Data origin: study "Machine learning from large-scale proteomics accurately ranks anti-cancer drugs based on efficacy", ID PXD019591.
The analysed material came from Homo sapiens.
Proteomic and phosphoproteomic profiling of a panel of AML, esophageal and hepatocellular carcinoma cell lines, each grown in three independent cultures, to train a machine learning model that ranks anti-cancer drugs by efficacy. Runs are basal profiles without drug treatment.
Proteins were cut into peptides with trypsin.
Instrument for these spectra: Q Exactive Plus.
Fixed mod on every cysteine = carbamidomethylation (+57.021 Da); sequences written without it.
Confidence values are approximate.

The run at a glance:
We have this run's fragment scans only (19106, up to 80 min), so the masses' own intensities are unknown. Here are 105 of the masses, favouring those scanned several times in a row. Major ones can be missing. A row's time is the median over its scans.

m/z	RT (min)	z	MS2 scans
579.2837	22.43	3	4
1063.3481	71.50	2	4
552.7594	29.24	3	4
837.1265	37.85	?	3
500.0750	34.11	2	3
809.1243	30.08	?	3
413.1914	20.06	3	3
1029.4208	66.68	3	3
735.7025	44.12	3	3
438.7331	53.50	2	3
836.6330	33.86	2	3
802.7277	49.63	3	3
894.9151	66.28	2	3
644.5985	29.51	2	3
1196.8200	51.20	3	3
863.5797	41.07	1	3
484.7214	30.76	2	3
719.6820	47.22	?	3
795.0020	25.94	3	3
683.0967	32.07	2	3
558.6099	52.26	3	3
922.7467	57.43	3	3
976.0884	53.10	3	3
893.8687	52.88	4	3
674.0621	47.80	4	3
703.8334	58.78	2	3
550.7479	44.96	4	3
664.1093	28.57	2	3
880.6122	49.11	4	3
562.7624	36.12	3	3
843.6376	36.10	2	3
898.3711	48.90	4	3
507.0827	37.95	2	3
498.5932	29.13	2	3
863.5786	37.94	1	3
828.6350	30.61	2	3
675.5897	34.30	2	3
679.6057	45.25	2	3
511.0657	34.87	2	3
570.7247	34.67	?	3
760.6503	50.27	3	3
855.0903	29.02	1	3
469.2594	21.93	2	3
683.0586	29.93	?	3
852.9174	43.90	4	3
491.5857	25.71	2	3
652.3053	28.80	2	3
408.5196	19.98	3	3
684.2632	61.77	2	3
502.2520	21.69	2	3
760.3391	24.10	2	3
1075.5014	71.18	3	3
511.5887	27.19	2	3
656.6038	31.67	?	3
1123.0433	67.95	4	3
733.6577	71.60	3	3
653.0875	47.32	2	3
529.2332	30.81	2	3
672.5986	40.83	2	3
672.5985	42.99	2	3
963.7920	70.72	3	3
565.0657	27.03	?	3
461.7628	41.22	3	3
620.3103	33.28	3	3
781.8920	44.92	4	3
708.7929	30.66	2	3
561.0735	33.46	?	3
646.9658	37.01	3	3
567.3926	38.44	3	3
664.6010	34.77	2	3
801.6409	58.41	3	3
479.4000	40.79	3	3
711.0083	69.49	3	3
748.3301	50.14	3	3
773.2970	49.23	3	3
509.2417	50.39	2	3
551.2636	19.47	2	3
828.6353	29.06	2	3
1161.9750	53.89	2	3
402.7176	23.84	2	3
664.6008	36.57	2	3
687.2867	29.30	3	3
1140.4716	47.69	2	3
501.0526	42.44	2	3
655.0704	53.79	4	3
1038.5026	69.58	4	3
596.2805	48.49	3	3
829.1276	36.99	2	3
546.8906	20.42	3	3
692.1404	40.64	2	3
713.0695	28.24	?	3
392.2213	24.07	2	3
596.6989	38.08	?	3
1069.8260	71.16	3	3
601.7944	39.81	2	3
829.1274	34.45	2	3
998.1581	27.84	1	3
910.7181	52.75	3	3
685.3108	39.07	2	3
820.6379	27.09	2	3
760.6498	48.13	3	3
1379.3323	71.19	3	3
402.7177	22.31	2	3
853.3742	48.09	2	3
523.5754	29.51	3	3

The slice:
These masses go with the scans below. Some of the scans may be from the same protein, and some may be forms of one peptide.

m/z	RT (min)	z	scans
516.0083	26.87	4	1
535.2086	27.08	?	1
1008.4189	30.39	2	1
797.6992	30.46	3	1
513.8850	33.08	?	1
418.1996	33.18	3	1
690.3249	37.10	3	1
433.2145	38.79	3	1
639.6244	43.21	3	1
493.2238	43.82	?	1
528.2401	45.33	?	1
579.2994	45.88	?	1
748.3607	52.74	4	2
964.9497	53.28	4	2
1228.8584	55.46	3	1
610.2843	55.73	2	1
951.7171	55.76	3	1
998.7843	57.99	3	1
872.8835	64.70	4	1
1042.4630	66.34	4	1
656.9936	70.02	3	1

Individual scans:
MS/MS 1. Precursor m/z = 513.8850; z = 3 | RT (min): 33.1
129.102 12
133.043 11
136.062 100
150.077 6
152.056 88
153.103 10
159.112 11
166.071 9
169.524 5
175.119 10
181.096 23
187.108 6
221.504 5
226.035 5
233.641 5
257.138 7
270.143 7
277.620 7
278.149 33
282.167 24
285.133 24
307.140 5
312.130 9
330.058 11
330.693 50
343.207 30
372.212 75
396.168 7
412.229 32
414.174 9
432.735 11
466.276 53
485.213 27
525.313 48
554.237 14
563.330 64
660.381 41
Labelled peaks: [(175.119, "y1+ +R"), (343.207, "y3+ +PA"), (285.133, "b2+ +HF"), (414.174, "b3+ +E"), (485.213, "b4+ +A"), (412.229, "y4-H3PO4+"), (525.313, "y5-H3PO4+"), (396.168, "b3-H2O+"), (554.237, "b5-H2O+"), (277.620, "b5-H2O++"), (257.138, "a2+"), (133.043, "Imm-C(cam)")]
Top candidate: HFEASCGQLS[Phospho]PAR 99%
Protein: Isoform 2 of AP-4 complex accessory subunit Tepsin (TEPSIN, Q96N21-2) (or a close relative)

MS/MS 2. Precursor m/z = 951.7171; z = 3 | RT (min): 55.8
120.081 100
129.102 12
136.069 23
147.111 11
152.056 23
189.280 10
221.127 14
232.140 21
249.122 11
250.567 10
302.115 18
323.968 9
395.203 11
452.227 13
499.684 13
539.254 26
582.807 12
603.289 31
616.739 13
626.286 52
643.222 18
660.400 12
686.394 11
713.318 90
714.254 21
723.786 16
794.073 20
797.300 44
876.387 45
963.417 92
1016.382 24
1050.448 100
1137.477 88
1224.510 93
Labelled peaks: [(232.140, "y2+ +GR"), (395.203, "y3+ +Y"), (452.227, "y4+ +G"), (539.254, "y5+ +S"), (626.286, "y6+ +S"), (713.318, "y7+ +S"), (876.387, "y8+ +Y"), (963.417, "y9+ +S"), (1050.448, "y10+ +S"), (1137.477, "y11+ +S"), (1224.510, "y12+ +S"), (643.222, "b5+"), (714.254, "b6+ +A"), (1016.382, "b10+"), (797.300, "b7-H2O+"), (499.684, "b10-H2O++"), (616.739, "b12-H2O++"), (221.127, "TF-CO internal"), (249.122, "TF internal"), (120.081, "Imm-F")]
Top candidate: RGS[Phospho]FDATGSGFSMTFSSSSYSSSGYGR 98%
Protein: Plectin (PLEC, Q15149)

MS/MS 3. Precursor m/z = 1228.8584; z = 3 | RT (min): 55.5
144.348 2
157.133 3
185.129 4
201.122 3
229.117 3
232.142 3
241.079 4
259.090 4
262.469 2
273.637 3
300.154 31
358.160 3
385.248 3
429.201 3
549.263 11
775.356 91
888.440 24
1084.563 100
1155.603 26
Labelled peaks: [(232.142, "y2+ +GR"), (549.263, "y5+ +STE"), (775.356, "y7+ +PE"), (888.440, "y8+ +L"), (1084.563, "y10+ +PV"), (1155.603, "y11+ +A"), (185.129, "b2+ +LA"), (300.154, "b3+ +D"), (157.133, "a2+"), (201.122, "DL-CO internal"), (229.117, "DL internal"), (358.160, "DLE internal"), (429.201, "ADLE internal")]
Top candidate: LADLEEES[Phospho]ESWDNSEAEEEEKAPVLPESTEGR 30% / LADLEEESES[Phospho]WDNSEAEEEEKAPVLPESTEGR 30% / LADLEEESESWDNS[Phospho]EAEEEEKAPVLPESTEGR 30%
These differ only in where the modification sits.
Protein: Folliculin (FLCN, Q8NFG4)

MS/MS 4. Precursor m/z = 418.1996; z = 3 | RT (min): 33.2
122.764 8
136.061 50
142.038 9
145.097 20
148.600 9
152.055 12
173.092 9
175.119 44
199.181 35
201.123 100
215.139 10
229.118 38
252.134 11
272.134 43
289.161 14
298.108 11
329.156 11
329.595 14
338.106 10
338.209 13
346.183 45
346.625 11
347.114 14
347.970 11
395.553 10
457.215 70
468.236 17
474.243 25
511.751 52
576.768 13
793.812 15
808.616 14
Labelled peaks: nothing assigned
Top candidate: not identified

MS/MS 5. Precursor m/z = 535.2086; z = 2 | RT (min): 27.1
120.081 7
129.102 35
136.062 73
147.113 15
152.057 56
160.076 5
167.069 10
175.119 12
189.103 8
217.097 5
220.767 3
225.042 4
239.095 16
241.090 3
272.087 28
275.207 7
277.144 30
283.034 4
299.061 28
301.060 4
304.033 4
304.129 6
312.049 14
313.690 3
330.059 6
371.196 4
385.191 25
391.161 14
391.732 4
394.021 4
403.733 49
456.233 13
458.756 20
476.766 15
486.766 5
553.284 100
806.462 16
Labelled peaks: [(175.119, "y1+ +R"), (456.233, "y4+ +GSH"), (553.284, "y5+ +P"), (277.144, "y5++"), (385.191, "y7-H3PO4++"), (272.087, "b3-H3PO4+"), (120.081, "Imm-F")]
Top candidate: SDS[Phospho]FPGSHR 50% / S[Phospho]DSFPGSHR 45%
These differ only in where the modification sits.
Protein: Rho guanine nucleotide exchange factor 5 (ARHGEF5, Q12774)

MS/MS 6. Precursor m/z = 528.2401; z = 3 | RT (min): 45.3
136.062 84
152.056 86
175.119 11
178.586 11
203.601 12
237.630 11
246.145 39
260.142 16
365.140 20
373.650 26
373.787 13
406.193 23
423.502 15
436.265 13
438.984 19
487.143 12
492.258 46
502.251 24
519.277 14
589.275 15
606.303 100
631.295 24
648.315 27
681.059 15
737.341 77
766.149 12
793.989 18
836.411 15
Labelled peaks: [(175.119, "y1+ +R"), (406.193, "y3+ +CA"), (203.601, "y3++"), (519.277, "y4+ +I"), (260.142, "y4++"), (589.275, "b10++"), (502.251, "y4-NH3+")]
Top candidate: IKTSST[Phospho]KS[Phospho]AICAR 15% / IKTSS[Phospho]TKS[Phospho]AICAR 15% / IKTS[Phospho]STKS[Phospho]AICAR 15% / IKT[Phospho]SSTKS[Phospho]AICAR 10%
These differ only in where the modification sits.
Protein: DNA excision repair protein ERCC-6-like (ERCC6L, Q2NKX8), if the peptide is right

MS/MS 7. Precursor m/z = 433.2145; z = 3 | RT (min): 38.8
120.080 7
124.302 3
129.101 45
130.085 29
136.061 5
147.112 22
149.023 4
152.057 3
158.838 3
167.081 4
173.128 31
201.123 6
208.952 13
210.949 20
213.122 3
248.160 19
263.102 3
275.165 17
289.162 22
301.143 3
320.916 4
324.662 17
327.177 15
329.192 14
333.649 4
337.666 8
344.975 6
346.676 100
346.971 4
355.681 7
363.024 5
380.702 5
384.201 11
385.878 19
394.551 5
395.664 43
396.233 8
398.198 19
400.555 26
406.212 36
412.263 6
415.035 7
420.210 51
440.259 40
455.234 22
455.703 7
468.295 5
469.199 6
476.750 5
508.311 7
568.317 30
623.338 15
Labelled peaks: [(147.112, "y1+ +K"), (248.160, "y2+ +T"), (508.311, "y4+ +FL"), (623.338, "y5+ +D"), (380.702, "y6++ +H"), (395.664, "b6++"), (469.199, "b7++ +F"), (129.101, "y1-H2O+"), (130.085, "y1-NH3+"), (327.177, "b3-H3PO4+"), (440.259, "b4-H3PO4+"), (289.162, "b5-H3PO4++"), (346.676, "b6-H3PO4++"), (420.210, "b7-H3PO4++"), (476.750, "b8-H3PO4++"), (400.555, "precursor-H3PO4+++"), (263.102, "DF internal"), (120.080, "Imm-F")]
Top candidate: RTS[Phospho]IHDFLTK 65% / RT[Phospho]SIHDFLTK 35%
These differ only in where the modification sits.
Protein: Girdin (CCDC88A, Q3V6T2)

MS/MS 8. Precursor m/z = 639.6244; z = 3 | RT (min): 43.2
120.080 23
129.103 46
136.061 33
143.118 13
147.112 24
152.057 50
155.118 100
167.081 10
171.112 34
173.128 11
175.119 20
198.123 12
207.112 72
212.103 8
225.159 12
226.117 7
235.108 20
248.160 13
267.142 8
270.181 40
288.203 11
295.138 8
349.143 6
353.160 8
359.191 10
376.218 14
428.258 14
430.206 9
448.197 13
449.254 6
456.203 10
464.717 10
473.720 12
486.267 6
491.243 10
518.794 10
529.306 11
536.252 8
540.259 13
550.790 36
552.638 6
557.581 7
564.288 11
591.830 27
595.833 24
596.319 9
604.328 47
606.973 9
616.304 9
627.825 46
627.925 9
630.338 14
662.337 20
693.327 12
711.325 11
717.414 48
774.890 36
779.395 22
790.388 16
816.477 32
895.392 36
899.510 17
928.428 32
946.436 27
Labelled peaks: [(147.112, "y1+ +K"), (248.160, "y2+ +T"), (376.218, "y3+ +Q"), (491.243, "y4+ +D"), (604.328, "y5+ +L"), (717.414, "y6+ +I"), (816.477, "y7+ +V"), (550.790, "y9++ +HM[Oxidation]"), (627.825, "y11++ +PG"), (711.325, "y12++ +S[Phospho]"), (129.103, "y1-H2O+"), (359.191, "y3-NH3+"), (899.510, "y8-CH4SO+"), (518.794, "y9-CH4SO++"), (662.337, "y12-H3PO4++")]
Top candidate: IS[Phospho]SKS[Phospho]PGHM[Oxidation]VILDQTK 70% / ISS[Phospho]KS[Phospho]PGHM[Oxidation]VILDQTK 30%
These differ only in where the modification sits.
Protein: SAFB-like transcription modulator (SLTM, Q9NWH9)

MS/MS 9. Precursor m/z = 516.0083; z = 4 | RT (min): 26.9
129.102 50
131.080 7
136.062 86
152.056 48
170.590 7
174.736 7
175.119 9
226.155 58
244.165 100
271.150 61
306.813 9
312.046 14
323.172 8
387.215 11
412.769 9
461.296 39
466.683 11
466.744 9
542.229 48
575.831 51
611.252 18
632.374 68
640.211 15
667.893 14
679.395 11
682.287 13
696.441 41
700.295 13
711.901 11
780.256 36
Labelled peaks: [(244.165, "y2+ +PK"), (696.441, "y6+"), (412.769, "y7++ +K"), (461.296, "y8++ +P"), (575.831, "y10++ +DN"), (632.374, "y11++ +I"), (667.893, "y12++ +A"), (271.150, "b2+ +RN"), (640.211, "b5+ +S[Phospho]SD"), (129.102, "y1-H2O+"), (226.155, "y2-H2O+"), (170.590, "b3-H3PO4++"), (542.229, "b5-H3PO4+"), (700.295, "b7-H3PO4+"), (780.256, "b7-H2O+")]
Top candidate: RNS[Phospho]SDSAIDNPKPNKLPK 75% / RNSS[Phospho]DSAIDNPKPNKLPK 25%
These differ only in where the modification sits.
Protein: Transcriptional regulator ATRX (ATRX, P46100)

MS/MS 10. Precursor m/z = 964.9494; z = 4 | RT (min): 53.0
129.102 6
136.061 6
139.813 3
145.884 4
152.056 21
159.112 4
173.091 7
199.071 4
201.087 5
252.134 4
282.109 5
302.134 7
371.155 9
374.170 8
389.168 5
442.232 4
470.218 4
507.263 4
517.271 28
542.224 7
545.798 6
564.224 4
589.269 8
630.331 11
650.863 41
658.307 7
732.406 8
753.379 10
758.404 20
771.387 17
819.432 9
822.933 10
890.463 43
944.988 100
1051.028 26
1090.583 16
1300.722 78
Labelled peaks: [(517.271, "y5+"), (732.406, "y7+ +SK"), (819.432, "y8+ +S"), (890.463, "y9+ +A"), (1090.583, "y11+ +TV"), (545.798, "y11++"), (1300.722, "y13+ +PL"), (650.863, "y13++"), (758.404, "y15++ +SQ"), (822.933, "y16++ +E"), (944.988, "y18++ +PF"), (630.331, "y18+++"), (1051.028, "y20++ +PD"), (173.091, "b2+ +TA"), (302.134, "b3+ +E"), (389.168, "b4+ +S"), (371.155, "b4-H2O+"), (470.218, "b5-H2O+"), (658.307, "b7-H3PO4+"), (771.387, "b8-H3PO4+"), (201.087, "AE internal"), (374.170, "PFE internal")]
Top candidate: TAESVT[Phospho]SLPSQNN[Deamidated]GTTSPDPFESQPLTVASSKPSSAR 55% / TAESVTSLPSQNNGTTS[Phospho]PDPFESQPLTVASSKPSSAR via the M+1 peak 10% / TAESVT[Phospho]SLPSQN[Deamidated]NGTTSPDPFESQPLTVASSKPSSAR 10%
Protein: Epsin-2 (EPN2, O95208), if the peptide is right

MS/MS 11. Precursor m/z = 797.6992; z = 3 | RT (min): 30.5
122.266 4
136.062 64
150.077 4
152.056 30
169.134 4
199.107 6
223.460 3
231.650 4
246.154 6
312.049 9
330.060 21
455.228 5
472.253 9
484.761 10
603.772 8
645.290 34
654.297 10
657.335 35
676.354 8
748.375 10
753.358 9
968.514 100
Labelled peaks: [(246.154, "y2+ +AR"), (472.253, "y4+ +PE"), (657.335, "y6+ +GQ"), (968.514, "y9+ +PTL"), (484.761, "y9++"), (676.354, "y13++"), (455.228, "y4-NH3+"), (199.107, "TP internal")]
Top candidate: SS[Phospho]PVNNHHSPGQTPTLGQPEAR 25% / SSPVNNHHS[Phospho]PGQTPTLGQPEAR 25% / S[Phospho]SPVNNHHSPGQTPTLGQPEAR 10%
These differ only in where the modification sits.
Protein: Centrosomal protein of 170 kDa (CEP170, Q5SW79) (or a close relative), if the peptide is right

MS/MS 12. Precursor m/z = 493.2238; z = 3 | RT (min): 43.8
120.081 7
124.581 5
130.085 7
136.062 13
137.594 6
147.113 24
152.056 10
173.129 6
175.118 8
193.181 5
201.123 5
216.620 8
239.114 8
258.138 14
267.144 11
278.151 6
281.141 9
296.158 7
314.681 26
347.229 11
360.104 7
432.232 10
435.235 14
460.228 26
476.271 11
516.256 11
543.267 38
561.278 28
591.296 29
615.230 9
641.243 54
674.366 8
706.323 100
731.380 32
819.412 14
Labelled peaks: [(147.113, "y1+ +K"), (347.229, "y3+ +SL"), (476.271, "y4+ +E"), (591.296, "y5+ +D"), (706.323, "y6+ +D"), (819.412, "y7+ +L"), (130.085, "y1-NH3+"), (460.228, "b4-H3PO4+"), (561.278, "b5-H3PO4+"), (641.243, "b5-H2O+"), (281.141, "b5-H3PO4++"), (674.366, "b6-H3PO4+"), (173.129, "SL-CO internal"), (201.123, "SL internal"), (360.104, "DDE internal"), (120.081, "Imm-F")]
Top candidate: S[Phospho]RSFTLDDESLK 50% / SRS[Phospho]FTLDDESLK 45%
These differ only in where the modification sits.
Protein: Proline and serine-rich protein 2 (PROSER2, Q86WR7)

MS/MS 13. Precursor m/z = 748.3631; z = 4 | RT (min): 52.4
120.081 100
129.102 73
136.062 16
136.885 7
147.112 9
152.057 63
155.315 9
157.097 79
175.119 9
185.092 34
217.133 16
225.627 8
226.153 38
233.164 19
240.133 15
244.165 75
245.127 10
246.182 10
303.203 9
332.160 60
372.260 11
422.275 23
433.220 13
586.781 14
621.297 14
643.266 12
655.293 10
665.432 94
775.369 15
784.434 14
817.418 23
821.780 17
Labelled peaks: [(147.112, "y1+ +K"), (244.165, "y2+ +P"), (372.260, "y3+ +K"), (665.432, "y6+ +PPV"), (586.781, "y10++"), (185.092, "b2+ +SP"), (332.160, "b3+ +F"), (129.102, "y1-H2O+"), (226.153, "y2-H2O+"), (621.297, "y11-H3PO4++"), (157.097, "a2+"), (217.133, "PF-CO internal"), (245.127, "PF internal"), (422.275, "PPVK internal"), (120.081, "Imm-F")]
Top candidate: SPFIEEQLHTVLEKS[Phospho]PENS[Phospho]PPVKPK 90%
Protein: Protein Shroom3 (SHROOM3, Q8TF72)

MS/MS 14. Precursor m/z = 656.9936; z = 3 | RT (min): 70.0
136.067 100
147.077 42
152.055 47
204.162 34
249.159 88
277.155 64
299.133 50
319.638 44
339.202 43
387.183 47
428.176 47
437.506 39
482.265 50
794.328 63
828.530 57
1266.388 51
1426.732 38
Labelled peaks: [(147.077, "y1+ +Q"), (277.155, "b2+ +IY"), (249.159, "a2+"), (339.202, "PVAA internal")]
Top candidate: IYSVEALPVAAVNVQS[Phospho]TQ 40% / IYSVEALPVAAVNVQST[Phospho]Q 10%
These differ only in where the modification sits.
Protein: FAST kinase domain-containing protein 2, mitochondrial (FASTKD2, Q9NYY8), if the peptide is right

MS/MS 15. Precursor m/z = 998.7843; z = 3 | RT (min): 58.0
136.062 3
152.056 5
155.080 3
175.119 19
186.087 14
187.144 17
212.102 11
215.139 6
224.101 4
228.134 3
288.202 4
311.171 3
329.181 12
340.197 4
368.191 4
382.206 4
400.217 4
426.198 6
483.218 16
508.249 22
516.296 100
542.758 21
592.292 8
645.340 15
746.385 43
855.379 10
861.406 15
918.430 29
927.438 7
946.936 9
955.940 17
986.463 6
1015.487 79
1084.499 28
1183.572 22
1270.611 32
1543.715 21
Labelled peaks: [(175.119, "y1+ +R"), (288.202, "y2+ +I"), (516.296, "y4+ +PM"), (645.340, "y5+ +E"), (746.385, "y6+ +T"), (861.406, "y7+ +D"), (918.430, "y8+ +G"), (1015.487, "y9+ +P"), (508.249, "y9++"), (215.139, "b2+ +TL"), (329.181, "b3+ +N"), (400.217, "b4+ +A"), (986.463, "b10+"), (1084.499, "y10-H3PO4+"), (542.758, "y10-H3PO4++"), (1183.572, "y11-H3PO4+"), (592.292, "y11-H3PO4++"), (1270.611, "y12-H3PO4+"), (1543.715, "y15-H3PO4+"), (927.438, "y18-H3PO4++"), (955.940, "y19-H3PO4++"), (311.171, "b3-H2O+"), (382.206, "b4-H2O+"), (855.379, "b9-H2O+"), (187.144, "a2+"), (155.080, "GP internal"), (186.087, "NA internal"), (212.102, "PN internal"), (228.134, "LN internal"), (368.191, "GPNV internal"), (426.198, "PNVD internal"), (483.218, "PNVDG internal")]
Top candidate: TLNAEGTDALGPNVDGTSVS[Phospho]PGDTEPMIR 99%
Protein: Cytospin-B (SPECC1, Q5M775)

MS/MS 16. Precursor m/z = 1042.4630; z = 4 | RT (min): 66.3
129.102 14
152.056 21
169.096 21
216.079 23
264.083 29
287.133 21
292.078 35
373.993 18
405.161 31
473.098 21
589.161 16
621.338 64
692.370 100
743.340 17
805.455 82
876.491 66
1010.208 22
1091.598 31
Labelled peaks: [(621.338, "y5+"), (692.370, "y6+ +A"), (805.455, "y7+ +I"), (876.491, "y8+ +A"), (129.102, "y1-H2O+"), (169.096, "AP internal"), (287.133, "SQA internal")]
Top candidate: KAPEPEEEIEEVEESEDEGEDPALDS[Phospho]LSQAIAFQQAK 30% / KAPEPEEEIEEVEES[Phospho]EDEGEDPALDSLSQAIAFQQAK 30%
These differ only in where the modification sits.
Protein: Zinc finger CCHC-type and RNA-binding motif-containing protein 1 (ZCRB1, Q8TBF4), if the peptide is right

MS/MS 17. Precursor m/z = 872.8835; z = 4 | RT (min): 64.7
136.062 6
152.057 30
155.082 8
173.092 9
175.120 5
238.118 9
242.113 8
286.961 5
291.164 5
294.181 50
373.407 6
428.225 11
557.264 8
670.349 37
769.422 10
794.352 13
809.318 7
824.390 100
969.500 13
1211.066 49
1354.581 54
Labelled peaks: [(291.164, "y3+ +SGK"), (428.225, "y4+ +H"), (557.264, "y5+ +E"), (670.349, "y6+ +L"), (769.422, "y7+ +V"), (969.500, "y9+ +AE"), (173.092, "b2+ +AT"), (155.082, "b2-H2O+"), (242.113, "b3-H2O+")]
Top candidate: ATSSSNPSS[Phospho]PAPDWYKDFVTDADAEVLEHSGK 25% / ATSSSNPS[Phospho]SPAPDWYKDFVTDADAEVLEHSGK 5% / ATS[Phospho]SSNPSSPAPDWYKDFVTDADAEVLEHSGK 5% / ATSSS[Phospho]NPSSPAPDWYKDFVTDADAEVLEHSGK 5%
These differ only in where the modification sits.
Protein: Transcriptional regulator ATRX (ATRX, P46100), if the peptide is right

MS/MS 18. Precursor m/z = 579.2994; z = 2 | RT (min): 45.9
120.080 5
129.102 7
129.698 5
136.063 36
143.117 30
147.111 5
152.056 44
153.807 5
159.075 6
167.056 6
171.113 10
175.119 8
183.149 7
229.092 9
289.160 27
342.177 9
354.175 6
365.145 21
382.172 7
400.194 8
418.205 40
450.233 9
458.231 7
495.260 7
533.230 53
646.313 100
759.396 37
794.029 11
Labelled peaks: [(175.119, "y1+ +R"), (289.160, "y2+ +N"), (418.205, "y3+ +E"), (533.230, "y4+ +D"), (646.313, "y5+ +L"), (759.396, "y6+ +L"), (171.113, "b2+ +GL"), (400.194, "y3-H2O+"), (382.172, "b4-NH3+"), (495.260, "b5-NH3+"), (143.117, "a2+"), (229.092, "NN internal"), (342.177, "LNN internal")]
Top candidate: GLNNLLDENR 99%
Protein: Cullin-4B (CUL4B, Q13620)

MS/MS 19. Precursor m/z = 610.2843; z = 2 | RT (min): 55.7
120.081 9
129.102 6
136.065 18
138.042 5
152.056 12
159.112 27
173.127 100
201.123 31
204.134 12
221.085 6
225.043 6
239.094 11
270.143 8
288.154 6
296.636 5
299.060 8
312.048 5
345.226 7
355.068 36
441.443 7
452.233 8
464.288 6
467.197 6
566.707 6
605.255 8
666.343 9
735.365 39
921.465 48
Labelled peaks: [(204.134, "y2+ +GK"), (464.288, "y4+ +FL"), (666.343, "y6+ +SD"), (201.123, "b2+ +SL"), (288.154, "b3+ +S"), (129.102, "y1-H2O+"), (735.365, "y7-H3PO4+"), (921.465, "y9-H3PO4+"), (270.143, "b3-H2O+"), (173.127, "a2+"), (120.081, "Imm-F")]
Top candidate: SLSVS[Phospho]SDFLGK 85% / SLSVSS[Phospho]DFLGK 10%
These differ only in where the modification sits.
Protein: Girdin (CCDC88A, Q3V6T2)

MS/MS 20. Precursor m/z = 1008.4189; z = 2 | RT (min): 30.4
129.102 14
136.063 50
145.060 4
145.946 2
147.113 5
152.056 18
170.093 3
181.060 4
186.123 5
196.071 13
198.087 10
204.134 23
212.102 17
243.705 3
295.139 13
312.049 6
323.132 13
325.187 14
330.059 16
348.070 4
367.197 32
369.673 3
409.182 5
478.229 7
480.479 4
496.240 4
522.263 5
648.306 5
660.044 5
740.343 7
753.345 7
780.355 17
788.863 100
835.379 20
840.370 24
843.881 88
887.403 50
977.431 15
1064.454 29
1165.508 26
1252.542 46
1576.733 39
Labelled peaks: [(147.113, "y1+ +K"), (204.134, "y2+ +G"), (367.197, "y3+ +Y"), (496.240, "y4+ +E"), (753.345, "y6+ +EQ"), (840.370, "y7+ +S"), (977.431, "y8+ +H"), (1064.454, "y9+ +S"), (1165.508, "y10+ +T"), (1252.542, "y11+ +S"), (740.343, "y13++ +NL"), (1576.733, "y14+ +P"), (788.863, "y14++"), (145.060, "b2+ +GS"), (129.102, "y1-H2O+"), (186.123, "y2-H2O+"), (478.229, "y4-H2O+"), (780.355, "y14-NH3++"), (843.881, "y15-H2O++"), (887.403, "y16-H3PO4++"), (212.102, "PN internal"), (325.187, "PNL internal")]
Top candidate: GSS[Phospho]QPNLSTSHSEQEYGK 95%
Protein: Epsin-2 (EPN2, O95208)

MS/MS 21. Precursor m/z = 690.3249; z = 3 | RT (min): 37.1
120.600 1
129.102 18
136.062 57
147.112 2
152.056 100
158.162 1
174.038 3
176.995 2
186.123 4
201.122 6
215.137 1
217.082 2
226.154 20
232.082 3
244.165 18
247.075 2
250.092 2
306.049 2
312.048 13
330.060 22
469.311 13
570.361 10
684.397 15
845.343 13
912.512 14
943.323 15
Labelled peaks: [(147.112, "y1+ +K"), (244.165, "y2+ +P"), (469.311, "y4+ +PK"), (570.361, "y5+ +T"), (684.397, "y6+ +N"), (912.512, "y8+ +DI"), (186.123, "b2+ +GK"), (943.323, "b8+"), (129.102, "y1-H2O+"), (226.154, "y2-H2O+"), (845.343, "b8-H3PO4+")]
Top candidate: GKS[Phospho]ESQMDITDINTPKPK 50% / GKSES[Phospho]QMDITDINTPKPK 35%
These differ only in where the modification sits.
Protein: Neprilysin (MME, P08473)

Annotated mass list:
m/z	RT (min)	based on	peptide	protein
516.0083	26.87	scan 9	RNS[Phospho]SDSAIDNPKPNKLPK (site uncertain)	ATRX
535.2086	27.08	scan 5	SDS[Phospho]FPGSHR (site uncertain)	ARHGEF5
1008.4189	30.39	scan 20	GSS[Phospho]QPNLSTSHSEQEYGK	EPN2
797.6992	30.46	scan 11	SS[Phospho]PVNNHHSPGQTPTLGQPEAR (only a guess)	CEP170 (or a close relative), if the peptide is right
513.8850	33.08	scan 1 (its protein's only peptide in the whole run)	HFEASCGQLS[Phospho]PAR	TEPSIN (or a close relative) (rests on one peptide)
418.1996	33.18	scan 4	unlabelled	-
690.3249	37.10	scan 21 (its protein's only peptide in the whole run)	GKS[Phospho]ESQMDITDINTPKPK (site uncertain)	MME (rests on one peptide)
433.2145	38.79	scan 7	RTS[Phospho]IHDFLTK (site uncertain)	CCDC88A
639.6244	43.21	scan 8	IS[Phospho]SKS[Phospho]PGHM[Oxidation]VILDQTK (site uncertain)	SLTM
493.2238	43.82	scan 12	S[Phospho]RSFTLDDESLK (site uncertain)	PROSER2
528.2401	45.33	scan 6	IKTSST[Phospho]KS[Phospho]AICAR (only a guess)	ERCC6L, if the peptide is right
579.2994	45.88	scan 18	GLNNLLDENR	CUL4B
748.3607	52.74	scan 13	SPFIEEQLHTVLEKS[Phospho]PENS[Phospho]PPVKPK	SHROOM3
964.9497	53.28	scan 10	TAESVT[Phospho]SLPSQNN[Deamidated]GTTSPDPFESQPLTVASSKPSSAR (uncertain)	EPN2, if the peptide is right
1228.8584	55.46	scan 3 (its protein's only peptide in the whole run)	LADLEEES[Phospho]ESWDNSEAEEEEKAPVLPESTEGR (site uncertain)	FLCN (rests on one peptide)
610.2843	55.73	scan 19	SLSVS[Phospho]SDFLGK (site uncertain)	CCDC88A
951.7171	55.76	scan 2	RGS[Phospho]FDATGSGFSMTFSSSSYSSSGYGR	PLEC
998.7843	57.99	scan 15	TLNAEGTDALGPNVDGTSVS[Phospho]PGDTEPMIR	SPECC1
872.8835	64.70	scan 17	ATSSSNPSS[Phospho]PAPDWYKDFVTDADAEVLEHSGK (only a guess)	ATRX, if the peptide is right
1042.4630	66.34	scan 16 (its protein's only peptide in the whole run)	KAPEPEEEIEEVEESEDEGEDPALDS[Phospho]LSQAIAFQQAK (only a guess)	ZCRB1, if the peptide is right (rests on one peptide)
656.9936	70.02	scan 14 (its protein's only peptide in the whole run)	IYSVEALPVAAVNVQS[Phospho]TQ (only a guess)	FASTKD2, if the peptide is right (rests on one peptide)

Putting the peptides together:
- Scans 7 and 19: 2 peptides of Girdin (CCDC88A, Q3V6T2). These scans cover residues 1713-1723 and 1818-1827 of its 1871 residues.